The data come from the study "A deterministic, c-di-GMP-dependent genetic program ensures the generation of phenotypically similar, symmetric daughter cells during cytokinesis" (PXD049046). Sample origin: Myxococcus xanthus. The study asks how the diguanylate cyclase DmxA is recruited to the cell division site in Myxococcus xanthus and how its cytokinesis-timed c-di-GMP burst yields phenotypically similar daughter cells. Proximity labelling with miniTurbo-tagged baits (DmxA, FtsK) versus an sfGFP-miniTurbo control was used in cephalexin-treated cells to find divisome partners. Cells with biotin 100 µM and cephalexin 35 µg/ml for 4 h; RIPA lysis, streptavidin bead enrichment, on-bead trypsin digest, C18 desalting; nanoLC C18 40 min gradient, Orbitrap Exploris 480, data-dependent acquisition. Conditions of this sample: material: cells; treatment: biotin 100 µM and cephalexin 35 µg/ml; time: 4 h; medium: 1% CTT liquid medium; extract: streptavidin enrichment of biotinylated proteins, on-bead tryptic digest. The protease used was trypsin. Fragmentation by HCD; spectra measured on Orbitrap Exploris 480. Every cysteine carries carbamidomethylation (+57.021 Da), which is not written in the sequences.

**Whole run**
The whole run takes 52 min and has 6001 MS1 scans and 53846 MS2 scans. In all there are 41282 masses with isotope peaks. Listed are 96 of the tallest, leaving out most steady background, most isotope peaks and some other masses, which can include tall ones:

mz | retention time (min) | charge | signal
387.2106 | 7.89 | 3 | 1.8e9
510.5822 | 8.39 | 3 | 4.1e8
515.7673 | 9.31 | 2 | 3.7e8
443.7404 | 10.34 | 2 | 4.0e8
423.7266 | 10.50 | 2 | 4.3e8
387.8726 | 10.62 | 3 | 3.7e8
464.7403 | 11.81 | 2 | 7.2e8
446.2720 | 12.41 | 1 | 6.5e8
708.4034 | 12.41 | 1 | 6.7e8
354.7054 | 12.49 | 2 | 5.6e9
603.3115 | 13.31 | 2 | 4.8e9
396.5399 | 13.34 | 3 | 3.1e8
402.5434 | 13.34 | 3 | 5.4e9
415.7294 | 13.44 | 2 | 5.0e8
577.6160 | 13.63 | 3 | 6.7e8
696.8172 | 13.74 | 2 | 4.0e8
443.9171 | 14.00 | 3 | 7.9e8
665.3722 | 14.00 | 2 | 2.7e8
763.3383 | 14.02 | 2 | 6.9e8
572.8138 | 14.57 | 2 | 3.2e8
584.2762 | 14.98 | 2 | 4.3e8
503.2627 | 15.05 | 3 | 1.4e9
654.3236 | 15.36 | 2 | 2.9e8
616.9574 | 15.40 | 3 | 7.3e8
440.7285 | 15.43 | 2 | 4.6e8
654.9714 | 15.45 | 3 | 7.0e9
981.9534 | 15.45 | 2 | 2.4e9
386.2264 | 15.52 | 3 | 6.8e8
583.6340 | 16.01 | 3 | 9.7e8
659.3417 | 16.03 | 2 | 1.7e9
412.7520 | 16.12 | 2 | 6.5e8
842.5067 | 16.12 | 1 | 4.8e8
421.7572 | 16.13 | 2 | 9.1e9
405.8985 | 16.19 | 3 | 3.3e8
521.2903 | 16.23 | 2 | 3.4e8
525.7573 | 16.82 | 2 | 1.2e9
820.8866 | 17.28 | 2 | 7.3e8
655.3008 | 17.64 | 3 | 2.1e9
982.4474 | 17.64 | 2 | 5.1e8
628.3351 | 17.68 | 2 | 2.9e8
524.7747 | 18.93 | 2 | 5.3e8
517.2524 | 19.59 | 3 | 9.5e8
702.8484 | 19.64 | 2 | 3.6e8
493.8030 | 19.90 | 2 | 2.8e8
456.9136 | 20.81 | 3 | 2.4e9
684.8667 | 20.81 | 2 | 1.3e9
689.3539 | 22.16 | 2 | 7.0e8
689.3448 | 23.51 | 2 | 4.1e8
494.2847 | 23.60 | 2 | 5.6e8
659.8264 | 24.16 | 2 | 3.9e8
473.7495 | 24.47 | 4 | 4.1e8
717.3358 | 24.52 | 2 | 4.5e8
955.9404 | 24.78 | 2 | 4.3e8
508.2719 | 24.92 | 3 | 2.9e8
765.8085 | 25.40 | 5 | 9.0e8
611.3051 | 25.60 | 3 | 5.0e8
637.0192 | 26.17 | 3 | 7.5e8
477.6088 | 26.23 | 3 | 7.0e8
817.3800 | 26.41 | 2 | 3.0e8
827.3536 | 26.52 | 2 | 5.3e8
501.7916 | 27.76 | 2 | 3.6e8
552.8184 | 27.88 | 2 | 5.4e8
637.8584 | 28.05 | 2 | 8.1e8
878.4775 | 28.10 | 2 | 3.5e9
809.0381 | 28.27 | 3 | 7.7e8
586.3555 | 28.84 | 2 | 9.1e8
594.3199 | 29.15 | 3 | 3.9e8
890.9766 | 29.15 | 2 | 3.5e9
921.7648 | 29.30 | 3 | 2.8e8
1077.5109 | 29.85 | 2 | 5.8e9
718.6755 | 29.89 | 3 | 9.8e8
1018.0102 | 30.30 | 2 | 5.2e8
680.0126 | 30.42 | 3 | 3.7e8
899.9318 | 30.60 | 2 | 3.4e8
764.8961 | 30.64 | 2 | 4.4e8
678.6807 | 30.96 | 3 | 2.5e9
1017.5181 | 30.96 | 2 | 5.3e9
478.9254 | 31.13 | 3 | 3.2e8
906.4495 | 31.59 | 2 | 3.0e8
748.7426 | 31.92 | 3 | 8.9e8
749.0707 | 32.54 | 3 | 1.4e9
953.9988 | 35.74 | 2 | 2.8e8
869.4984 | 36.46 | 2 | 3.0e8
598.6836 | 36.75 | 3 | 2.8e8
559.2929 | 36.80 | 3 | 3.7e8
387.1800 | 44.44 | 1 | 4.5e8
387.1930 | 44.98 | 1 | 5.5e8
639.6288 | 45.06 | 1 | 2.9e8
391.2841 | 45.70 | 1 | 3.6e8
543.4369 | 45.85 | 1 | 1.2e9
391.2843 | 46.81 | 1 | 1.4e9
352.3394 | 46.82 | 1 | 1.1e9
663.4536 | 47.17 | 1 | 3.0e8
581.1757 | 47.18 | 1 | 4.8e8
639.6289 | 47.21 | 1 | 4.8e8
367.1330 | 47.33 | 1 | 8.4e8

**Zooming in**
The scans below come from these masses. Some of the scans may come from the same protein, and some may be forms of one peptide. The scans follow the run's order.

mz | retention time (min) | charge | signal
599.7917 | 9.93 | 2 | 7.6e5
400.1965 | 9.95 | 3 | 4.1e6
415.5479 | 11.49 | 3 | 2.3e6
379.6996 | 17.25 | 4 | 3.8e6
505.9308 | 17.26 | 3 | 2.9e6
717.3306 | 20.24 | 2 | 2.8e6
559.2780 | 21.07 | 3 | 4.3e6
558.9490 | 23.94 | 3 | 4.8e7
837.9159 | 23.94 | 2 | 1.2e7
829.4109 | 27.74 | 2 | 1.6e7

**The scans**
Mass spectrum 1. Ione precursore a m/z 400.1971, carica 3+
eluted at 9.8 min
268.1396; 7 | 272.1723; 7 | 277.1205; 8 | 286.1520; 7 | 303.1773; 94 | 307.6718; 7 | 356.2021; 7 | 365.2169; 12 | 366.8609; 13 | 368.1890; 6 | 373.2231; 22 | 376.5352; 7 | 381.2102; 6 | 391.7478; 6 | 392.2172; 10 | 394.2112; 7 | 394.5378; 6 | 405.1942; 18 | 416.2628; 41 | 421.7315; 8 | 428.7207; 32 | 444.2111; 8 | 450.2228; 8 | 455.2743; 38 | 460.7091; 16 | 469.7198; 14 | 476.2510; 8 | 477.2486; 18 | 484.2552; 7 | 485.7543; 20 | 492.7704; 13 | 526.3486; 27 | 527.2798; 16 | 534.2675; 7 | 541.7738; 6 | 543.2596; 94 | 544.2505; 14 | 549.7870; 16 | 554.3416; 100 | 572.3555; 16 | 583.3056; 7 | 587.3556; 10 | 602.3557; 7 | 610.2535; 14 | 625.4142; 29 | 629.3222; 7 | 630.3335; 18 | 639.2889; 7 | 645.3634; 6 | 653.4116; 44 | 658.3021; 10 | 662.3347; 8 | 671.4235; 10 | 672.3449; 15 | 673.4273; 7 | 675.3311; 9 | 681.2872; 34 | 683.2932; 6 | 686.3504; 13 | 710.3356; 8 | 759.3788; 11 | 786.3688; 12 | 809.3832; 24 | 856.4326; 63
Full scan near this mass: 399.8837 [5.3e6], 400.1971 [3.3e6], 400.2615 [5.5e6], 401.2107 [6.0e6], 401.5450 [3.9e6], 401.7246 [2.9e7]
ID: IFEKACSESK 99%
Protein: Protein phosphatase 1 (pph1, Q9KIU5)
Annotation: y9²⁺ 543.2596 | y6 681.2872 | y7 809.3832 | y7²⁺ 405.1942 | y8-H2O²⁺ 460.7091 | y5 610.2535 | y8²⁺ 469.7198 | y4 450.2228

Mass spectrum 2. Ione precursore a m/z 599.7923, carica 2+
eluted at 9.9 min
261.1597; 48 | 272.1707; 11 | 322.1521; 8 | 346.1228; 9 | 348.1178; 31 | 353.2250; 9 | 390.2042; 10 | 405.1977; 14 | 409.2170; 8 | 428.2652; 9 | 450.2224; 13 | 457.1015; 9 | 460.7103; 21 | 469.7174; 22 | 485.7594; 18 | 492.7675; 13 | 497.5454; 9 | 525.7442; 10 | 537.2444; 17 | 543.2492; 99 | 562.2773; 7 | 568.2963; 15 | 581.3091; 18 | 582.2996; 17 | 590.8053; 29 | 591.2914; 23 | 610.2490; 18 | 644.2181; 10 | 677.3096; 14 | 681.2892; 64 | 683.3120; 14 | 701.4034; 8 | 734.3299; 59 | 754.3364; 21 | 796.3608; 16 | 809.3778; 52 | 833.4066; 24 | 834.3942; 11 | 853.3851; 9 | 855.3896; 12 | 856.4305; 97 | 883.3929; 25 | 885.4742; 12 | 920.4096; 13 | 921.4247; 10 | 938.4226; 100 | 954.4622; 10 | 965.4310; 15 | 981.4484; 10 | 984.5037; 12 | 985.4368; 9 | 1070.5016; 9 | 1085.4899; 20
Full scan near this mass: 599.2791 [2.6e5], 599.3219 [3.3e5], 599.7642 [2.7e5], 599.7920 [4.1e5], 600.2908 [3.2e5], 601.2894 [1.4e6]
Same neutral mass as scan 1, in a different charge state and at about the same time. The peaks in common include that scan's y4, y5, y6, y7, y7²⁺, y8²⁺ and y9²⁺.
ID: IFEKACSESK 99%
Protein: Protein phosphatase 1 (pph1, Q9KIU5)
Annotation: y8 938.4226 | y9²⁺ 543.2492 | y6 681.2892 | y7 809.3778 | b2 261.1597 | y8²⁺ 469.7174 | y8-H2O²⁺ 460.7103 | y9 1085.4899 | y5 610.2490 | b8 965.4310 | y7²⁺ 405.1977 | y8-H2O 920.4096 | y4 450.2224 | b3 390.2042

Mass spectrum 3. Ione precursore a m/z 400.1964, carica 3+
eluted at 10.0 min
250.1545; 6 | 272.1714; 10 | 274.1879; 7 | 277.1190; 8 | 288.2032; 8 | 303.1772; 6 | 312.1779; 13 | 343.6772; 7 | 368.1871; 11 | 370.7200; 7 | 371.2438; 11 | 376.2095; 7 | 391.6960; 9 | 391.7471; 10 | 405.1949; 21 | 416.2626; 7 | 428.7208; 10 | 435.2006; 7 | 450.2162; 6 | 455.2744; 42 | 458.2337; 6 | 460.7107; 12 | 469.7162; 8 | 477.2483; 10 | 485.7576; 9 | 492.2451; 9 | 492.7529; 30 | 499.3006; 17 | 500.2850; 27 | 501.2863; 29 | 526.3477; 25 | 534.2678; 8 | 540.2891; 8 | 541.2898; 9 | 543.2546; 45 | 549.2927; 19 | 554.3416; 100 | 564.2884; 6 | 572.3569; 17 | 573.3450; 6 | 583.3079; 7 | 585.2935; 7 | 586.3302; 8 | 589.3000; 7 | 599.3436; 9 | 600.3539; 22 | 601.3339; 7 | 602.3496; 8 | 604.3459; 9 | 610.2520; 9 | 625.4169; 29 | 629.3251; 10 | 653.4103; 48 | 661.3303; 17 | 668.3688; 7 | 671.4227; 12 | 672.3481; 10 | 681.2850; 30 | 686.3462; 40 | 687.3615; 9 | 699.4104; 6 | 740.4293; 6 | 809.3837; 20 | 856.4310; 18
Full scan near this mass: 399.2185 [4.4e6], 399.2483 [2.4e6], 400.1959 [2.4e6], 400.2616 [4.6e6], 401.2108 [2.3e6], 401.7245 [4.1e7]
Same precursor as scan 1 and at about the same time. The peaks in common include scan 1's y4, y5, y6, y7, y7²⁺, y8²⁺ and y9²⁺.
ID: IFEKACSESK 99%
Protein: Protein phosphatase 1 (pph1, Q9KIU5)
Annotation: y9²⁺ 543.2546 | y6 681.2850 | b4-H2O 500.2850 | y7²⁺ 405.1949 | y7 809.3837 | y8-H2O²⁺ 460.7107 | y5 610.2520 | y8²⁺ 469.7162 | y4 450.2162

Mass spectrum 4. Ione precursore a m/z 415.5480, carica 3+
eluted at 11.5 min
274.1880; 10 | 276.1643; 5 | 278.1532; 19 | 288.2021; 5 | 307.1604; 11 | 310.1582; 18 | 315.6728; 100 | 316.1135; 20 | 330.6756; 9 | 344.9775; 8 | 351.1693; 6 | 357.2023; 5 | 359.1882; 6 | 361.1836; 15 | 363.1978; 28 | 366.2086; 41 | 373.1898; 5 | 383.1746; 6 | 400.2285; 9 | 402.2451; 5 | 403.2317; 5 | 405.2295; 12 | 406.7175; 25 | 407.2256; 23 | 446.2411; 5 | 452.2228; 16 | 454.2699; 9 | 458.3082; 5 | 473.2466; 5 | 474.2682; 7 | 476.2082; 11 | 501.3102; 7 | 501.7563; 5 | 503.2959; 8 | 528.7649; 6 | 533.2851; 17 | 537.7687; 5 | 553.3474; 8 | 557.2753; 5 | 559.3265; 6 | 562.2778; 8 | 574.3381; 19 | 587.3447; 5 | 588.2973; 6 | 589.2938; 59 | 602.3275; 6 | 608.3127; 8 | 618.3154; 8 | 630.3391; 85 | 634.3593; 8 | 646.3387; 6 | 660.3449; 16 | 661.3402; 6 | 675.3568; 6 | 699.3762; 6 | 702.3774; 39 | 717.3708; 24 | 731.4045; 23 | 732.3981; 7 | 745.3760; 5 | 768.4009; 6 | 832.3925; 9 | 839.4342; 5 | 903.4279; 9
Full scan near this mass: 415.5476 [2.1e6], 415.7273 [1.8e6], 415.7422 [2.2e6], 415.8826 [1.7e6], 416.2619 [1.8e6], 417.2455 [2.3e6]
ID: IEVAGSTHVGM[+15.9949]K 90%
Protein: Protein phosphatase 1 (pph1, Q9KIU5)
Annotation: y9²⁺ 452.2228 | y8 832.3925 | y9 903.4279 | y8-CH4SO 768.4009 | y3 351.1693 | y10²⁺ 501.7563 | y11-H2O²⁺ 557.2753 | y9-CH4SO 839.4342

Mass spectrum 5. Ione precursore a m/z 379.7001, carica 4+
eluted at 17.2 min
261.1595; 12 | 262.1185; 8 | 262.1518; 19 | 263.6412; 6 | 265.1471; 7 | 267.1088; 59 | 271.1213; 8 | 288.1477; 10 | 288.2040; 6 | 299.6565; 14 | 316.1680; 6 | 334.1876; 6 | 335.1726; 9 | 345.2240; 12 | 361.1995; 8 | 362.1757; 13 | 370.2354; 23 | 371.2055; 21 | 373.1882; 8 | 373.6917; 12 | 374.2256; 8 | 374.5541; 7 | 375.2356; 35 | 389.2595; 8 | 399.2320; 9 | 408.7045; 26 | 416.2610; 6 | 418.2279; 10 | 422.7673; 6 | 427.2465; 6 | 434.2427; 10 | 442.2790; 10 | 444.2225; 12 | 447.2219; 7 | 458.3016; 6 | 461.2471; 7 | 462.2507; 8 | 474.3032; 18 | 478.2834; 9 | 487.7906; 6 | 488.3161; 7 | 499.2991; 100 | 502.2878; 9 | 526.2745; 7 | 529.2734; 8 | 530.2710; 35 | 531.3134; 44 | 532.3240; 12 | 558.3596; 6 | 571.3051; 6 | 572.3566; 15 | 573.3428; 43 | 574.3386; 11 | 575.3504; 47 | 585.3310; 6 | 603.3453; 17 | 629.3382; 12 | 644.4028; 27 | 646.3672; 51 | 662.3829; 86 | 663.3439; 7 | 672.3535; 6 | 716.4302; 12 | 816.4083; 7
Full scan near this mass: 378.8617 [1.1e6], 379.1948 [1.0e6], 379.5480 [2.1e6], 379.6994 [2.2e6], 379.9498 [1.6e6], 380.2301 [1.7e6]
ID: MRIEVAGSTHVGMK 90%
Protein: Protein phosphatase 1 (pph1, Q9KIU5)
Annotation: b4 530.2710 | y8²⁺ 408.7045 | y9²⁺ 444.2225 | b5 629.3382 | y4 434.2427 | b2 288.1477 | y3 335.1726 | y13³⁺ 462.2507 | b2-NH3 271.1213 | y8 816.4083 | y6 672.3535 | y5 571.3051
Another precursor seems to contribute: YEKIEVLSR [z=3] - y2 262.1518 | y3 375.2356 | y4 474.3032 | y5 603.3453 | y6 716.4302

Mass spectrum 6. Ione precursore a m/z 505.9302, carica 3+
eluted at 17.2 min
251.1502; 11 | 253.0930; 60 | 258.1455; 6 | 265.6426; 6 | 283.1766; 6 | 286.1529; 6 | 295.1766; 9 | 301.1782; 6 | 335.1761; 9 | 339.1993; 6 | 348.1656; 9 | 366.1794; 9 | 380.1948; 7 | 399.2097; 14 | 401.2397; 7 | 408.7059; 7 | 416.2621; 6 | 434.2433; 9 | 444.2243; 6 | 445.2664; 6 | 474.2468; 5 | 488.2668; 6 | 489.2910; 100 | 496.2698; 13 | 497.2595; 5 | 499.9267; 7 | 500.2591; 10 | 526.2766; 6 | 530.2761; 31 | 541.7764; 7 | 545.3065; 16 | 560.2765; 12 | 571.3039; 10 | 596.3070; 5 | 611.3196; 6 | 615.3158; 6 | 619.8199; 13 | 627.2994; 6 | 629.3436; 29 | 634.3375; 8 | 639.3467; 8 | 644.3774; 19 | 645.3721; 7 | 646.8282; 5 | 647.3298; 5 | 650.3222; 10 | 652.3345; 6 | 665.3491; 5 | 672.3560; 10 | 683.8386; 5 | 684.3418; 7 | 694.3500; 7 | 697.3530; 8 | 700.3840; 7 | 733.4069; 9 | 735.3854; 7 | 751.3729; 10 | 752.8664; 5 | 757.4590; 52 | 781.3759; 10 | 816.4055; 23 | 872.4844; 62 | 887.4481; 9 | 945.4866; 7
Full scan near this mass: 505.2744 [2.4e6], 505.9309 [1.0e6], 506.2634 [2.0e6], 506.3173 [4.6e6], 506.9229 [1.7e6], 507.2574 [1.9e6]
Same neutral mass as scan 5, at another charge and at about the same time. The peaks in common include that scan's b5, y3, y4, y5, y6, y8, y8²⁺ and y9²⁺.
ID: MRIEVAGSTHVGMK 99%
Protein: Protein phosphatase 1 (pph1, Q9KIU5)
Annotation: b4 530.2761 | b5 629.3436 | y8 816.4055 | b12²⁺ 619.8199 | p-NH3³⁺ 500.2591 | y6 672.3560 | y5 571.3039 | y3 335.1761 | y4 434.2433 | y9 887.4481 | p-H2O³⁺ 499.9267 | y8²⁺ 408.7059 | b6 700.3840 | b3 401.2397 | y7²⁺ 380.1948 | b10²⁺ 541.7764 | b9 945.4866 | b4²⁺ 265.6426 | y5²⁺ 286.1529 | y9²⁺ 444.2243
Another precursor seems to contribute: HDLVEQLR [z=2] - b2 253.0930 | b3 366.1794 | y3 416.2621 | y4 545.3065 | y5 644.3774 | y6 757.4590 | y7 872.4844

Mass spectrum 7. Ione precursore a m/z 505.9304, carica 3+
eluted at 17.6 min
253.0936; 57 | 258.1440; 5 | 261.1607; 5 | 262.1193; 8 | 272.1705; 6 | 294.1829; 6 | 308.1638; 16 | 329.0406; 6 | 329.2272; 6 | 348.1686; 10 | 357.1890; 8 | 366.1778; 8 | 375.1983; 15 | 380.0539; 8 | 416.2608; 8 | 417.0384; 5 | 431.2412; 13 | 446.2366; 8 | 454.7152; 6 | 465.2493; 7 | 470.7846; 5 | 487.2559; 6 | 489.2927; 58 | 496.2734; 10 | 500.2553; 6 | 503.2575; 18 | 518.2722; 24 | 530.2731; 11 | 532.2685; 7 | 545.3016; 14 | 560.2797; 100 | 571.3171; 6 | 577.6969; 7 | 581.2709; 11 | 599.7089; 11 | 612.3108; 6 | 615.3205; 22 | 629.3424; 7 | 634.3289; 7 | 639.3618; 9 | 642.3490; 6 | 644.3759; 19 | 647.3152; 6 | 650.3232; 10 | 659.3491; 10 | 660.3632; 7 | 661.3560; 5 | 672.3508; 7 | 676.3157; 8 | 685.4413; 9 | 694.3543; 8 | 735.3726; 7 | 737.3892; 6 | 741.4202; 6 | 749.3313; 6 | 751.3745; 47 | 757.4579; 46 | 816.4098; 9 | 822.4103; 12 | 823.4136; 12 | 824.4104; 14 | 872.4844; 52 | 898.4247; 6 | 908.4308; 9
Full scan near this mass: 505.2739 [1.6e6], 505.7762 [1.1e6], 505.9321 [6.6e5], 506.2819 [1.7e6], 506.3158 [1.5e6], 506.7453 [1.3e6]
Same precursor as scan 6 and at about the same time. The peaks in common include that scan's b4, b5, y6 and y8.
ID: MRIEVAGSTHVGMK 90%
Protein: Protein phosphatase 1 (pph1, Q9KIU5)
Annotation: b4 530.2731 | y8 816.4098 | b5 629.3424 | y6 672.3508 | p-NH3³⁺ 500.2553 | b5-NH3 612.3108
Another precursor seems to contribute: HDLVEQLR [z=2] - b2 253.0936 | b3 366.1778 | y3 416.2608 | b4 465.2493 | y4 545.3016 | y5 644.3759 | y6 757.4579 | y7 872.4844

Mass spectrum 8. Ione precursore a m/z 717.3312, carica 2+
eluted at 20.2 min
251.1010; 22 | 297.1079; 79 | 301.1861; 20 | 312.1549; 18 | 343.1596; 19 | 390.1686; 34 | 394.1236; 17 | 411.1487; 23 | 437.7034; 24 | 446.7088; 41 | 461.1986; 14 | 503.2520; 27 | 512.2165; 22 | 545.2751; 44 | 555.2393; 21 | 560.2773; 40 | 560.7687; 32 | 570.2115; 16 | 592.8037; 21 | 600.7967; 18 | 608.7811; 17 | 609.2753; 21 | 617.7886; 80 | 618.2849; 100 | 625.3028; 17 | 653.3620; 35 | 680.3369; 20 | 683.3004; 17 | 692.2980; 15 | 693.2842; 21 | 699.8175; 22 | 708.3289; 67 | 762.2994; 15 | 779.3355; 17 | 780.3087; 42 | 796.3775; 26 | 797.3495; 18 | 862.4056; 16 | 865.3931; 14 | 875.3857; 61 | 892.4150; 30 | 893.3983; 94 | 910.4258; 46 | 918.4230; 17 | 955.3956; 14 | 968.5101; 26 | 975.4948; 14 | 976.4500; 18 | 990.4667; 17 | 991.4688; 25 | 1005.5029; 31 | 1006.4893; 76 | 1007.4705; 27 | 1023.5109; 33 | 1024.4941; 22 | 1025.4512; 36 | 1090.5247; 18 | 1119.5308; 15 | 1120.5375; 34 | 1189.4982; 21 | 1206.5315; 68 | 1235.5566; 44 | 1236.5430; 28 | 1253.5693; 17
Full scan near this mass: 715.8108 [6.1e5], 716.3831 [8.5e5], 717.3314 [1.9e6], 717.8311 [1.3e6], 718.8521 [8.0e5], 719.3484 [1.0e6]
ID: QVTEDHSLLNDY 99%
Protein: Protein phosphatase 1 (pph1, Q9KIU5)
Annotation: b11-NH3²⁺ 618.2849 | b8-NH3 893.3983 | b11-H2O²⁺ 617.7886 | y2 297.1079 | b9-NH3 1006.4893 | y10 1206.5315 | p-H2O²⁺ 708.3289 | b8 910.4258 | b11-NH3 1235.5566 | b7-NH3 780.3087 | b8-H2O²⁺ 446.7088 | b10-H2O²⁺ 560.2773 | b10-NH3 1120.5375 | b7-H2O²⁺ 390.1686 | b9 1023.5109 | b10-NH3²⁺ 560.7687 | b9-H2O 1005.5029 | b8-H2O 892.4150 | b9-H2O²⁺ 503.2520 | y3 411.1487 | b6-NH3 693.2842 | b5-H2O 555.2393 | y10-NH3 1189.4982 | a3 301.1861 | internal LND 343.1596 | b7 797.3495 | b3-NH3 312.1549 | y8 976.4500 | y3-NH3 394.1236 | b7-H2O 779.3355 | b10-H2O 1119.5308 | b6-H2O 692.2980

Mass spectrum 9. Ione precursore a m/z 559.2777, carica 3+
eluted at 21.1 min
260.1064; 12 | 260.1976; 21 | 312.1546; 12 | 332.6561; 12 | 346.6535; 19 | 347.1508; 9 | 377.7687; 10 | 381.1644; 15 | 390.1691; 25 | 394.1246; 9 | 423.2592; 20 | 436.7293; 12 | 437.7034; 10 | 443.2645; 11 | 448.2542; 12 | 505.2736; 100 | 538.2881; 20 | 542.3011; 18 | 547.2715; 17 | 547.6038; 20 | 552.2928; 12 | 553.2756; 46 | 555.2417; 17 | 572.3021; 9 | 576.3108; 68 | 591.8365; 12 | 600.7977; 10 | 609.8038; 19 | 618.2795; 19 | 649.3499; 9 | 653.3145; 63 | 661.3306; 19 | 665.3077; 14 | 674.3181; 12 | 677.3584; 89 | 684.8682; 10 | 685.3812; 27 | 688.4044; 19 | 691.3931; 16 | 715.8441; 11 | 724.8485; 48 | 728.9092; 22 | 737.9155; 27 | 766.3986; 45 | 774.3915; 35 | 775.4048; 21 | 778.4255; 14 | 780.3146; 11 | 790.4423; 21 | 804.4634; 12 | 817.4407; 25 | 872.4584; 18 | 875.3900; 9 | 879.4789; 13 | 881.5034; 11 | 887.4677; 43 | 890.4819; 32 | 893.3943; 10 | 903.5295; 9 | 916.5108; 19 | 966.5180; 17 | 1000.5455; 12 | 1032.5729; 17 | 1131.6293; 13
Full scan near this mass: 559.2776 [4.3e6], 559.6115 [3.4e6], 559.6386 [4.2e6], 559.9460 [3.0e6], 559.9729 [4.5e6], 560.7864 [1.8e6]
ID: QVTEDHSLLN[+0.9840]DYLK 99%
Protein: Protein phosphatase 1 (pph1, Q9KIU5)
Annotation: y5 653.3145 | y12²⁺ 724.8485 | p-H2O³⁺ 553.2756 | y6 766.3986 | y13²⁺ 774.3915 | b7-H2O²⁺ 390.1691 | y2 260.1976 | y4 538.2881 | y3 423.2592 | b11-H2O²⁺ 618.2795 | b6-H2O²⁺ 346.6535 | y10²⁺ 609.8038 | y8 966.5180 | b5-H2O 555.2417 | y7 879.4789 | y9²⁺ 552.2928 | b3-NH3 312.1546 | y11²⁺ 674.3181 | b7-NH3 780.3146 | y12-H2O²⁺ 715.8441 | b8-NH3 893.3943 | y10-H2O²⁺ 600.7977 | internal N[+0.9840]DY 394.1246 | b6-NH3²⁺ 347.1508

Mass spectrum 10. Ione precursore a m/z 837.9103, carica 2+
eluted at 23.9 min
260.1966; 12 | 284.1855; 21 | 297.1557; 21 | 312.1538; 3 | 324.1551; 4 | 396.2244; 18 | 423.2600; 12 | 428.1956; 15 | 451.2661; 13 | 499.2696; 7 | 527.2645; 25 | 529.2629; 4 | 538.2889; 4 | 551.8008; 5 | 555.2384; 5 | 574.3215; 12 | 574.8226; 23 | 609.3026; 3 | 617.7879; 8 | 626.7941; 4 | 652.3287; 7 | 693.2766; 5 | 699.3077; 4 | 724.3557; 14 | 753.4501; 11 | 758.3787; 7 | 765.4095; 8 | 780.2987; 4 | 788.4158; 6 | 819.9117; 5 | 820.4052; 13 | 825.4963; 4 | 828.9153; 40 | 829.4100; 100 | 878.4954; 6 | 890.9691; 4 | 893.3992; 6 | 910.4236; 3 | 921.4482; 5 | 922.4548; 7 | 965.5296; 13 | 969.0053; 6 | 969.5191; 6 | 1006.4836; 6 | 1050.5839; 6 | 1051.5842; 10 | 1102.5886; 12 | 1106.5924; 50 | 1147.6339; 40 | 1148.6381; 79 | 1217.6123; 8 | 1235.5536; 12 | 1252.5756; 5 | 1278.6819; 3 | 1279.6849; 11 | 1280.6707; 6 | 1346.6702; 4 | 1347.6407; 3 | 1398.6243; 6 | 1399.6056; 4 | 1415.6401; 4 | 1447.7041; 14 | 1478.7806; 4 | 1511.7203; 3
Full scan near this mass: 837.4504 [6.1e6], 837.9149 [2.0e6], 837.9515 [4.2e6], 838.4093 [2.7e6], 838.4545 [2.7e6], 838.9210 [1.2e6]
Against scan 9, the neutral mass is about 1.01 Da lighter. Shared peaks include that scan's y2, y3 and y4. Shifted by that mass, divided by the ion's charge: that scan's y6 to 765.4095, y8 to 965.5296, y9²⁺ to 551.8008, y12²⁺ to 724.3557.
ID: QVTEDHSLLNDYLK 90%
Protein: Protein phosphatase 1 (pph1, Q9KIU5)
Annotation: p-NH3²⁺ 829.4100 | p-H2O²⁺ 828.9153 | y12 1447.7041 | y12²⁺ 724.3557 | internal HSLL 451.2661 | y8 965.5296 | b11-NH3 1235.5536 | y9 1102.5886 | y2 260.1966 | y3 423.2600 | b11-H2O²⁺ 617.7879 | y10 1217.6123 | y6 765.4095 | y5 652.3287 | b12-NH3 1398.6243 | y7 878.4954 | b8-NH3 893.3992 | b9-NH3 1006.4836 | y9²⁺ 551.8008 | b5-H2O 555.2384 | b11 1252.5756 | b6-NH3 693.2766 | b11²⁺ 626.7941 | y4 538.2889 | b12 1415.6401 | y11 1346.6702 | b8 910.4236 | b3-NH3 312.1538

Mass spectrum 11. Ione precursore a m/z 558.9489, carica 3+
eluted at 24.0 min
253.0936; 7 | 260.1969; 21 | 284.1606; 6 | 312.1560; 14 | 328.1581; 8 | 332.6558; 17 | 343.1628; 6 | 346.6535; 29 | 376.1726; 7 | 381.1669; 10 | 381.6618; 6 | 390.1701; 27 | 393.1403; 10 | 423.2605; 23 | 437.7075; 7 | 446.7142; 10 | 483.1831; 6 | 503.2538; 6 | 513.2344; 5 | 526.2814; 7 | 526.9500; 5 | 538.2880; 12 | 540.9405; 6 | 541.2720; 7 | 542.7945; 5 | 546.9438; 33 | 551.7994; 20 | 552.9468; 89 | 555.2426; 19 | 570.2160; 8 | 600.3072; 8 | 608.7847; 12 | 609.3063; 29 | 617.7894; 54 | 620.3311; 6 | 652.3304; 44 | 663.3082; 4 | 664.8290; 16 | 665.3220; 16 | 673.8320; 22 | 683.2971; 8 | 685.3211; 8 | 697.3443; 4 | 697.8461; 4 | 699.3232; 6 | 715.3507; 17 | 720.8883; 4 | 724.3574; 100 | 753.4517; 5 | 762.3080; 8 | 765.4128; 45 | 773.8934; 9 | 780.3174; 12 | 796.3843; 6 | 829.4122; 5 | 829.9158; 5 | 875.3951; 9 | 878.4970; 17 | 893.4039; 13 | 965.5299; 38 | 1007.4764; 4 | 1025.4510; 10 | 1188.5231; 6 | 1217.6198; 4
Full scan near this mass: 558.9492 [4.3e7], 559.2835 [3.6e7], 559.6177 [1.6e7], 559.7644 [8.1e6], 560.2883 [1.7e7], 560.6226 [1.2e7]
The same neutral mass as scan 10, at another charge and at about the same time. Recurring here: that scan's y4, y5, y6, y7, y8, y9²⁺, y10 and y12²⁺.
ID: QVTEDHSLLNDYLK 99%
Protein: Protein phosphatase 1 (pph1, Q9KIU5)
Annotation: y12²⁺ 724.3574 | p-H2O³⁺ 552.9468 | b11-H2O²⁺ 617.7894 | y6 765.4128 | y5 652.3304 | y8 965.5299 | y10²⁺ 609.3063 | b6-H2O²⁺ 346.6535 | b7-H2O²⁺ 390.1701 | y3 423.2605 | y11²⁺ 673.8320 | y2 260.1969 | y9²⁺ 551.7994 | b5-H2O 555.2426 | y12-H2O²⁺ 715.3507 | y7 878.4970 | y11-H2O²⁺ 664.8290 | y11-NH3²⁺ 665.3220 | b3-NH3 312.1560 | b8-NH3 893.4039 | y4 538.2880 | b7-NH3 780.3174 | internal NDY 393.1403 | b8-H2O²⁺ 446.7142 | y13²⁺ 773.8934 | y10-H2O²⁺ 600.3072 | internal DH 253.0936 | b12-H2O²⁺ 699.3232 | internal LND 343.1628 | internal TEDH 483.1831 | b9-H2O²⁺ 503.2538 | y9-H2O²⁺ 542.7945 | y10 1217.6198

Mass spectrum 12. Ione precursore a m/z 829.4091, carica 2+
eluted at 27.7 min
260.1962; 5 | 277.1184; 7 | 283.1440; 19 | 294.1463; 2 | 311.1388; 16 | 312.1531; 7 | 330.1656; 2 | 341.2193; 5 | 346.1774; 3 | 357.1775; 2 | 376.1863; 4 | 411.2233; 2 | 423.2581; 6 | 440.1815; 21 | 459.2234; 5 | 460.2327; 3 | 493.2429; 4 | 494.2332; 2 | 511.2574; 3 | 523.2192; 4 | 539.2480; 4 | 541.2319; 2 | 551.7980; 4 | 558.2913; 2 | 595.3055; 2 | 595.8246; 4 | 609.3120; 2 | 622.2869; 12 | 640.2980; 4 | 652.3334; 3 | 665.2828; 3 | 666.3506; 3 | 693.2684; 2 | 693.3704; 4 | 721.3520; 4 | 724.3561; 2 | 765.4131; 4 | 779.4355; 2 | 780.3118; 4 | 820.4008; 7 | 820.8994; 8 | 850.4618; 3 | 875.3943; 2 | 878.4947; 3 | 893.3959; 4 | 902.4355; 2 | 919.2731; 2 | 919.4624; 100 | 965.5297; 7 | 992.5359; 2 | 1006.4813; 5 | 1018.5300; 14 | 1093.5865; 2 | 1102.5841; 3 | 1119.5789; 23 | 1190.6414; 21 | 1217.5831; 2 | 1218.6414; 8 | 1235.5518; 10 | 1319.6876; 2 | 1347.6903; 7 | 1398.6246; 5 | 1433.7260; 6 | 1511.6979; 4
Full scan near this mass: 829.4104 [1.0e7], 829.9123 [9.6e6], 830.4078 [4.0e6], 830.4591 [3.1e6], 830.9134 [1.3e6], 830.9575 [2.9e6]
ID: YFEVTVPEGAYNLR 90%
Protein: Matrix-associated zinc metalloprotease FibA (fibA, Q8VQC8)
Annotation: y8 919.4624 | y10 1119.5789 | b3 440.1815 | a2 283.1440 | b2 311.1388 | y9 1018.5300 | b5-H2O 622.2869 | y11 1218.6414 | p-NH3²⁺ 820.8994 | y12 1347.6903 | internal EVT-H2O 312.1531 | p-H2O²⁺ 820.4008 | internal FE 277.1184 | b4 539.2480 | internal FEV 376.1863 | b6-H2O 721.3520 | b5 640.2980 | y6 693.3704 | y8²⁺ 460.2327 | a4 511.2574 | y8-NH3 902.4355 | internal EVT 330.1656

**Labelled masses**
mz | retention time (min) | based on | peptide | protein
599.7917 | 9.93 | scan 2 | IFEKACSESK | pph1
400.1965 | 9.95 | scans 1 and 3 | IFEKACSESK | pph1
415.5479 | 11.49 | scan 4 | IEVAGSTHVGM[+15.9949]K | pph1
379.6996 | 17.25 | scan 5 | MRIEVAGSTHVGMK | pph1
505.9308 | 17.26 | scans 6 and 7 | MRIEVAGSTHVGMK | pph1
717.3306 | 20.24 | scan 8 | QVTEDHSLLNDY | pph1
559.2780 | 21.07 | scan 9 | QVTEDHSLLN[+0.9840]DYLK | pph1
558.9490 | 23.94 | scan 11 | QVTEDHSLLNDYLK | pph1
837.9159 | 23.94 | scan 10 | QVTEDHSLLNDYLK | pph1
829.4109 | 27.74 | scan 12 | YFEVTVPEGAYNLR | fibA

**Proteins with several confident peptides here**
- Scans 1, 2, 3, 4, 5, 6, 7, 8, 9, 10 and 11: 5 peptides of Protein phosphatase 1 (pph1, Q9KIU5). These scans cover residues 1-14, 95-104 and 142-155 of its 254 residues.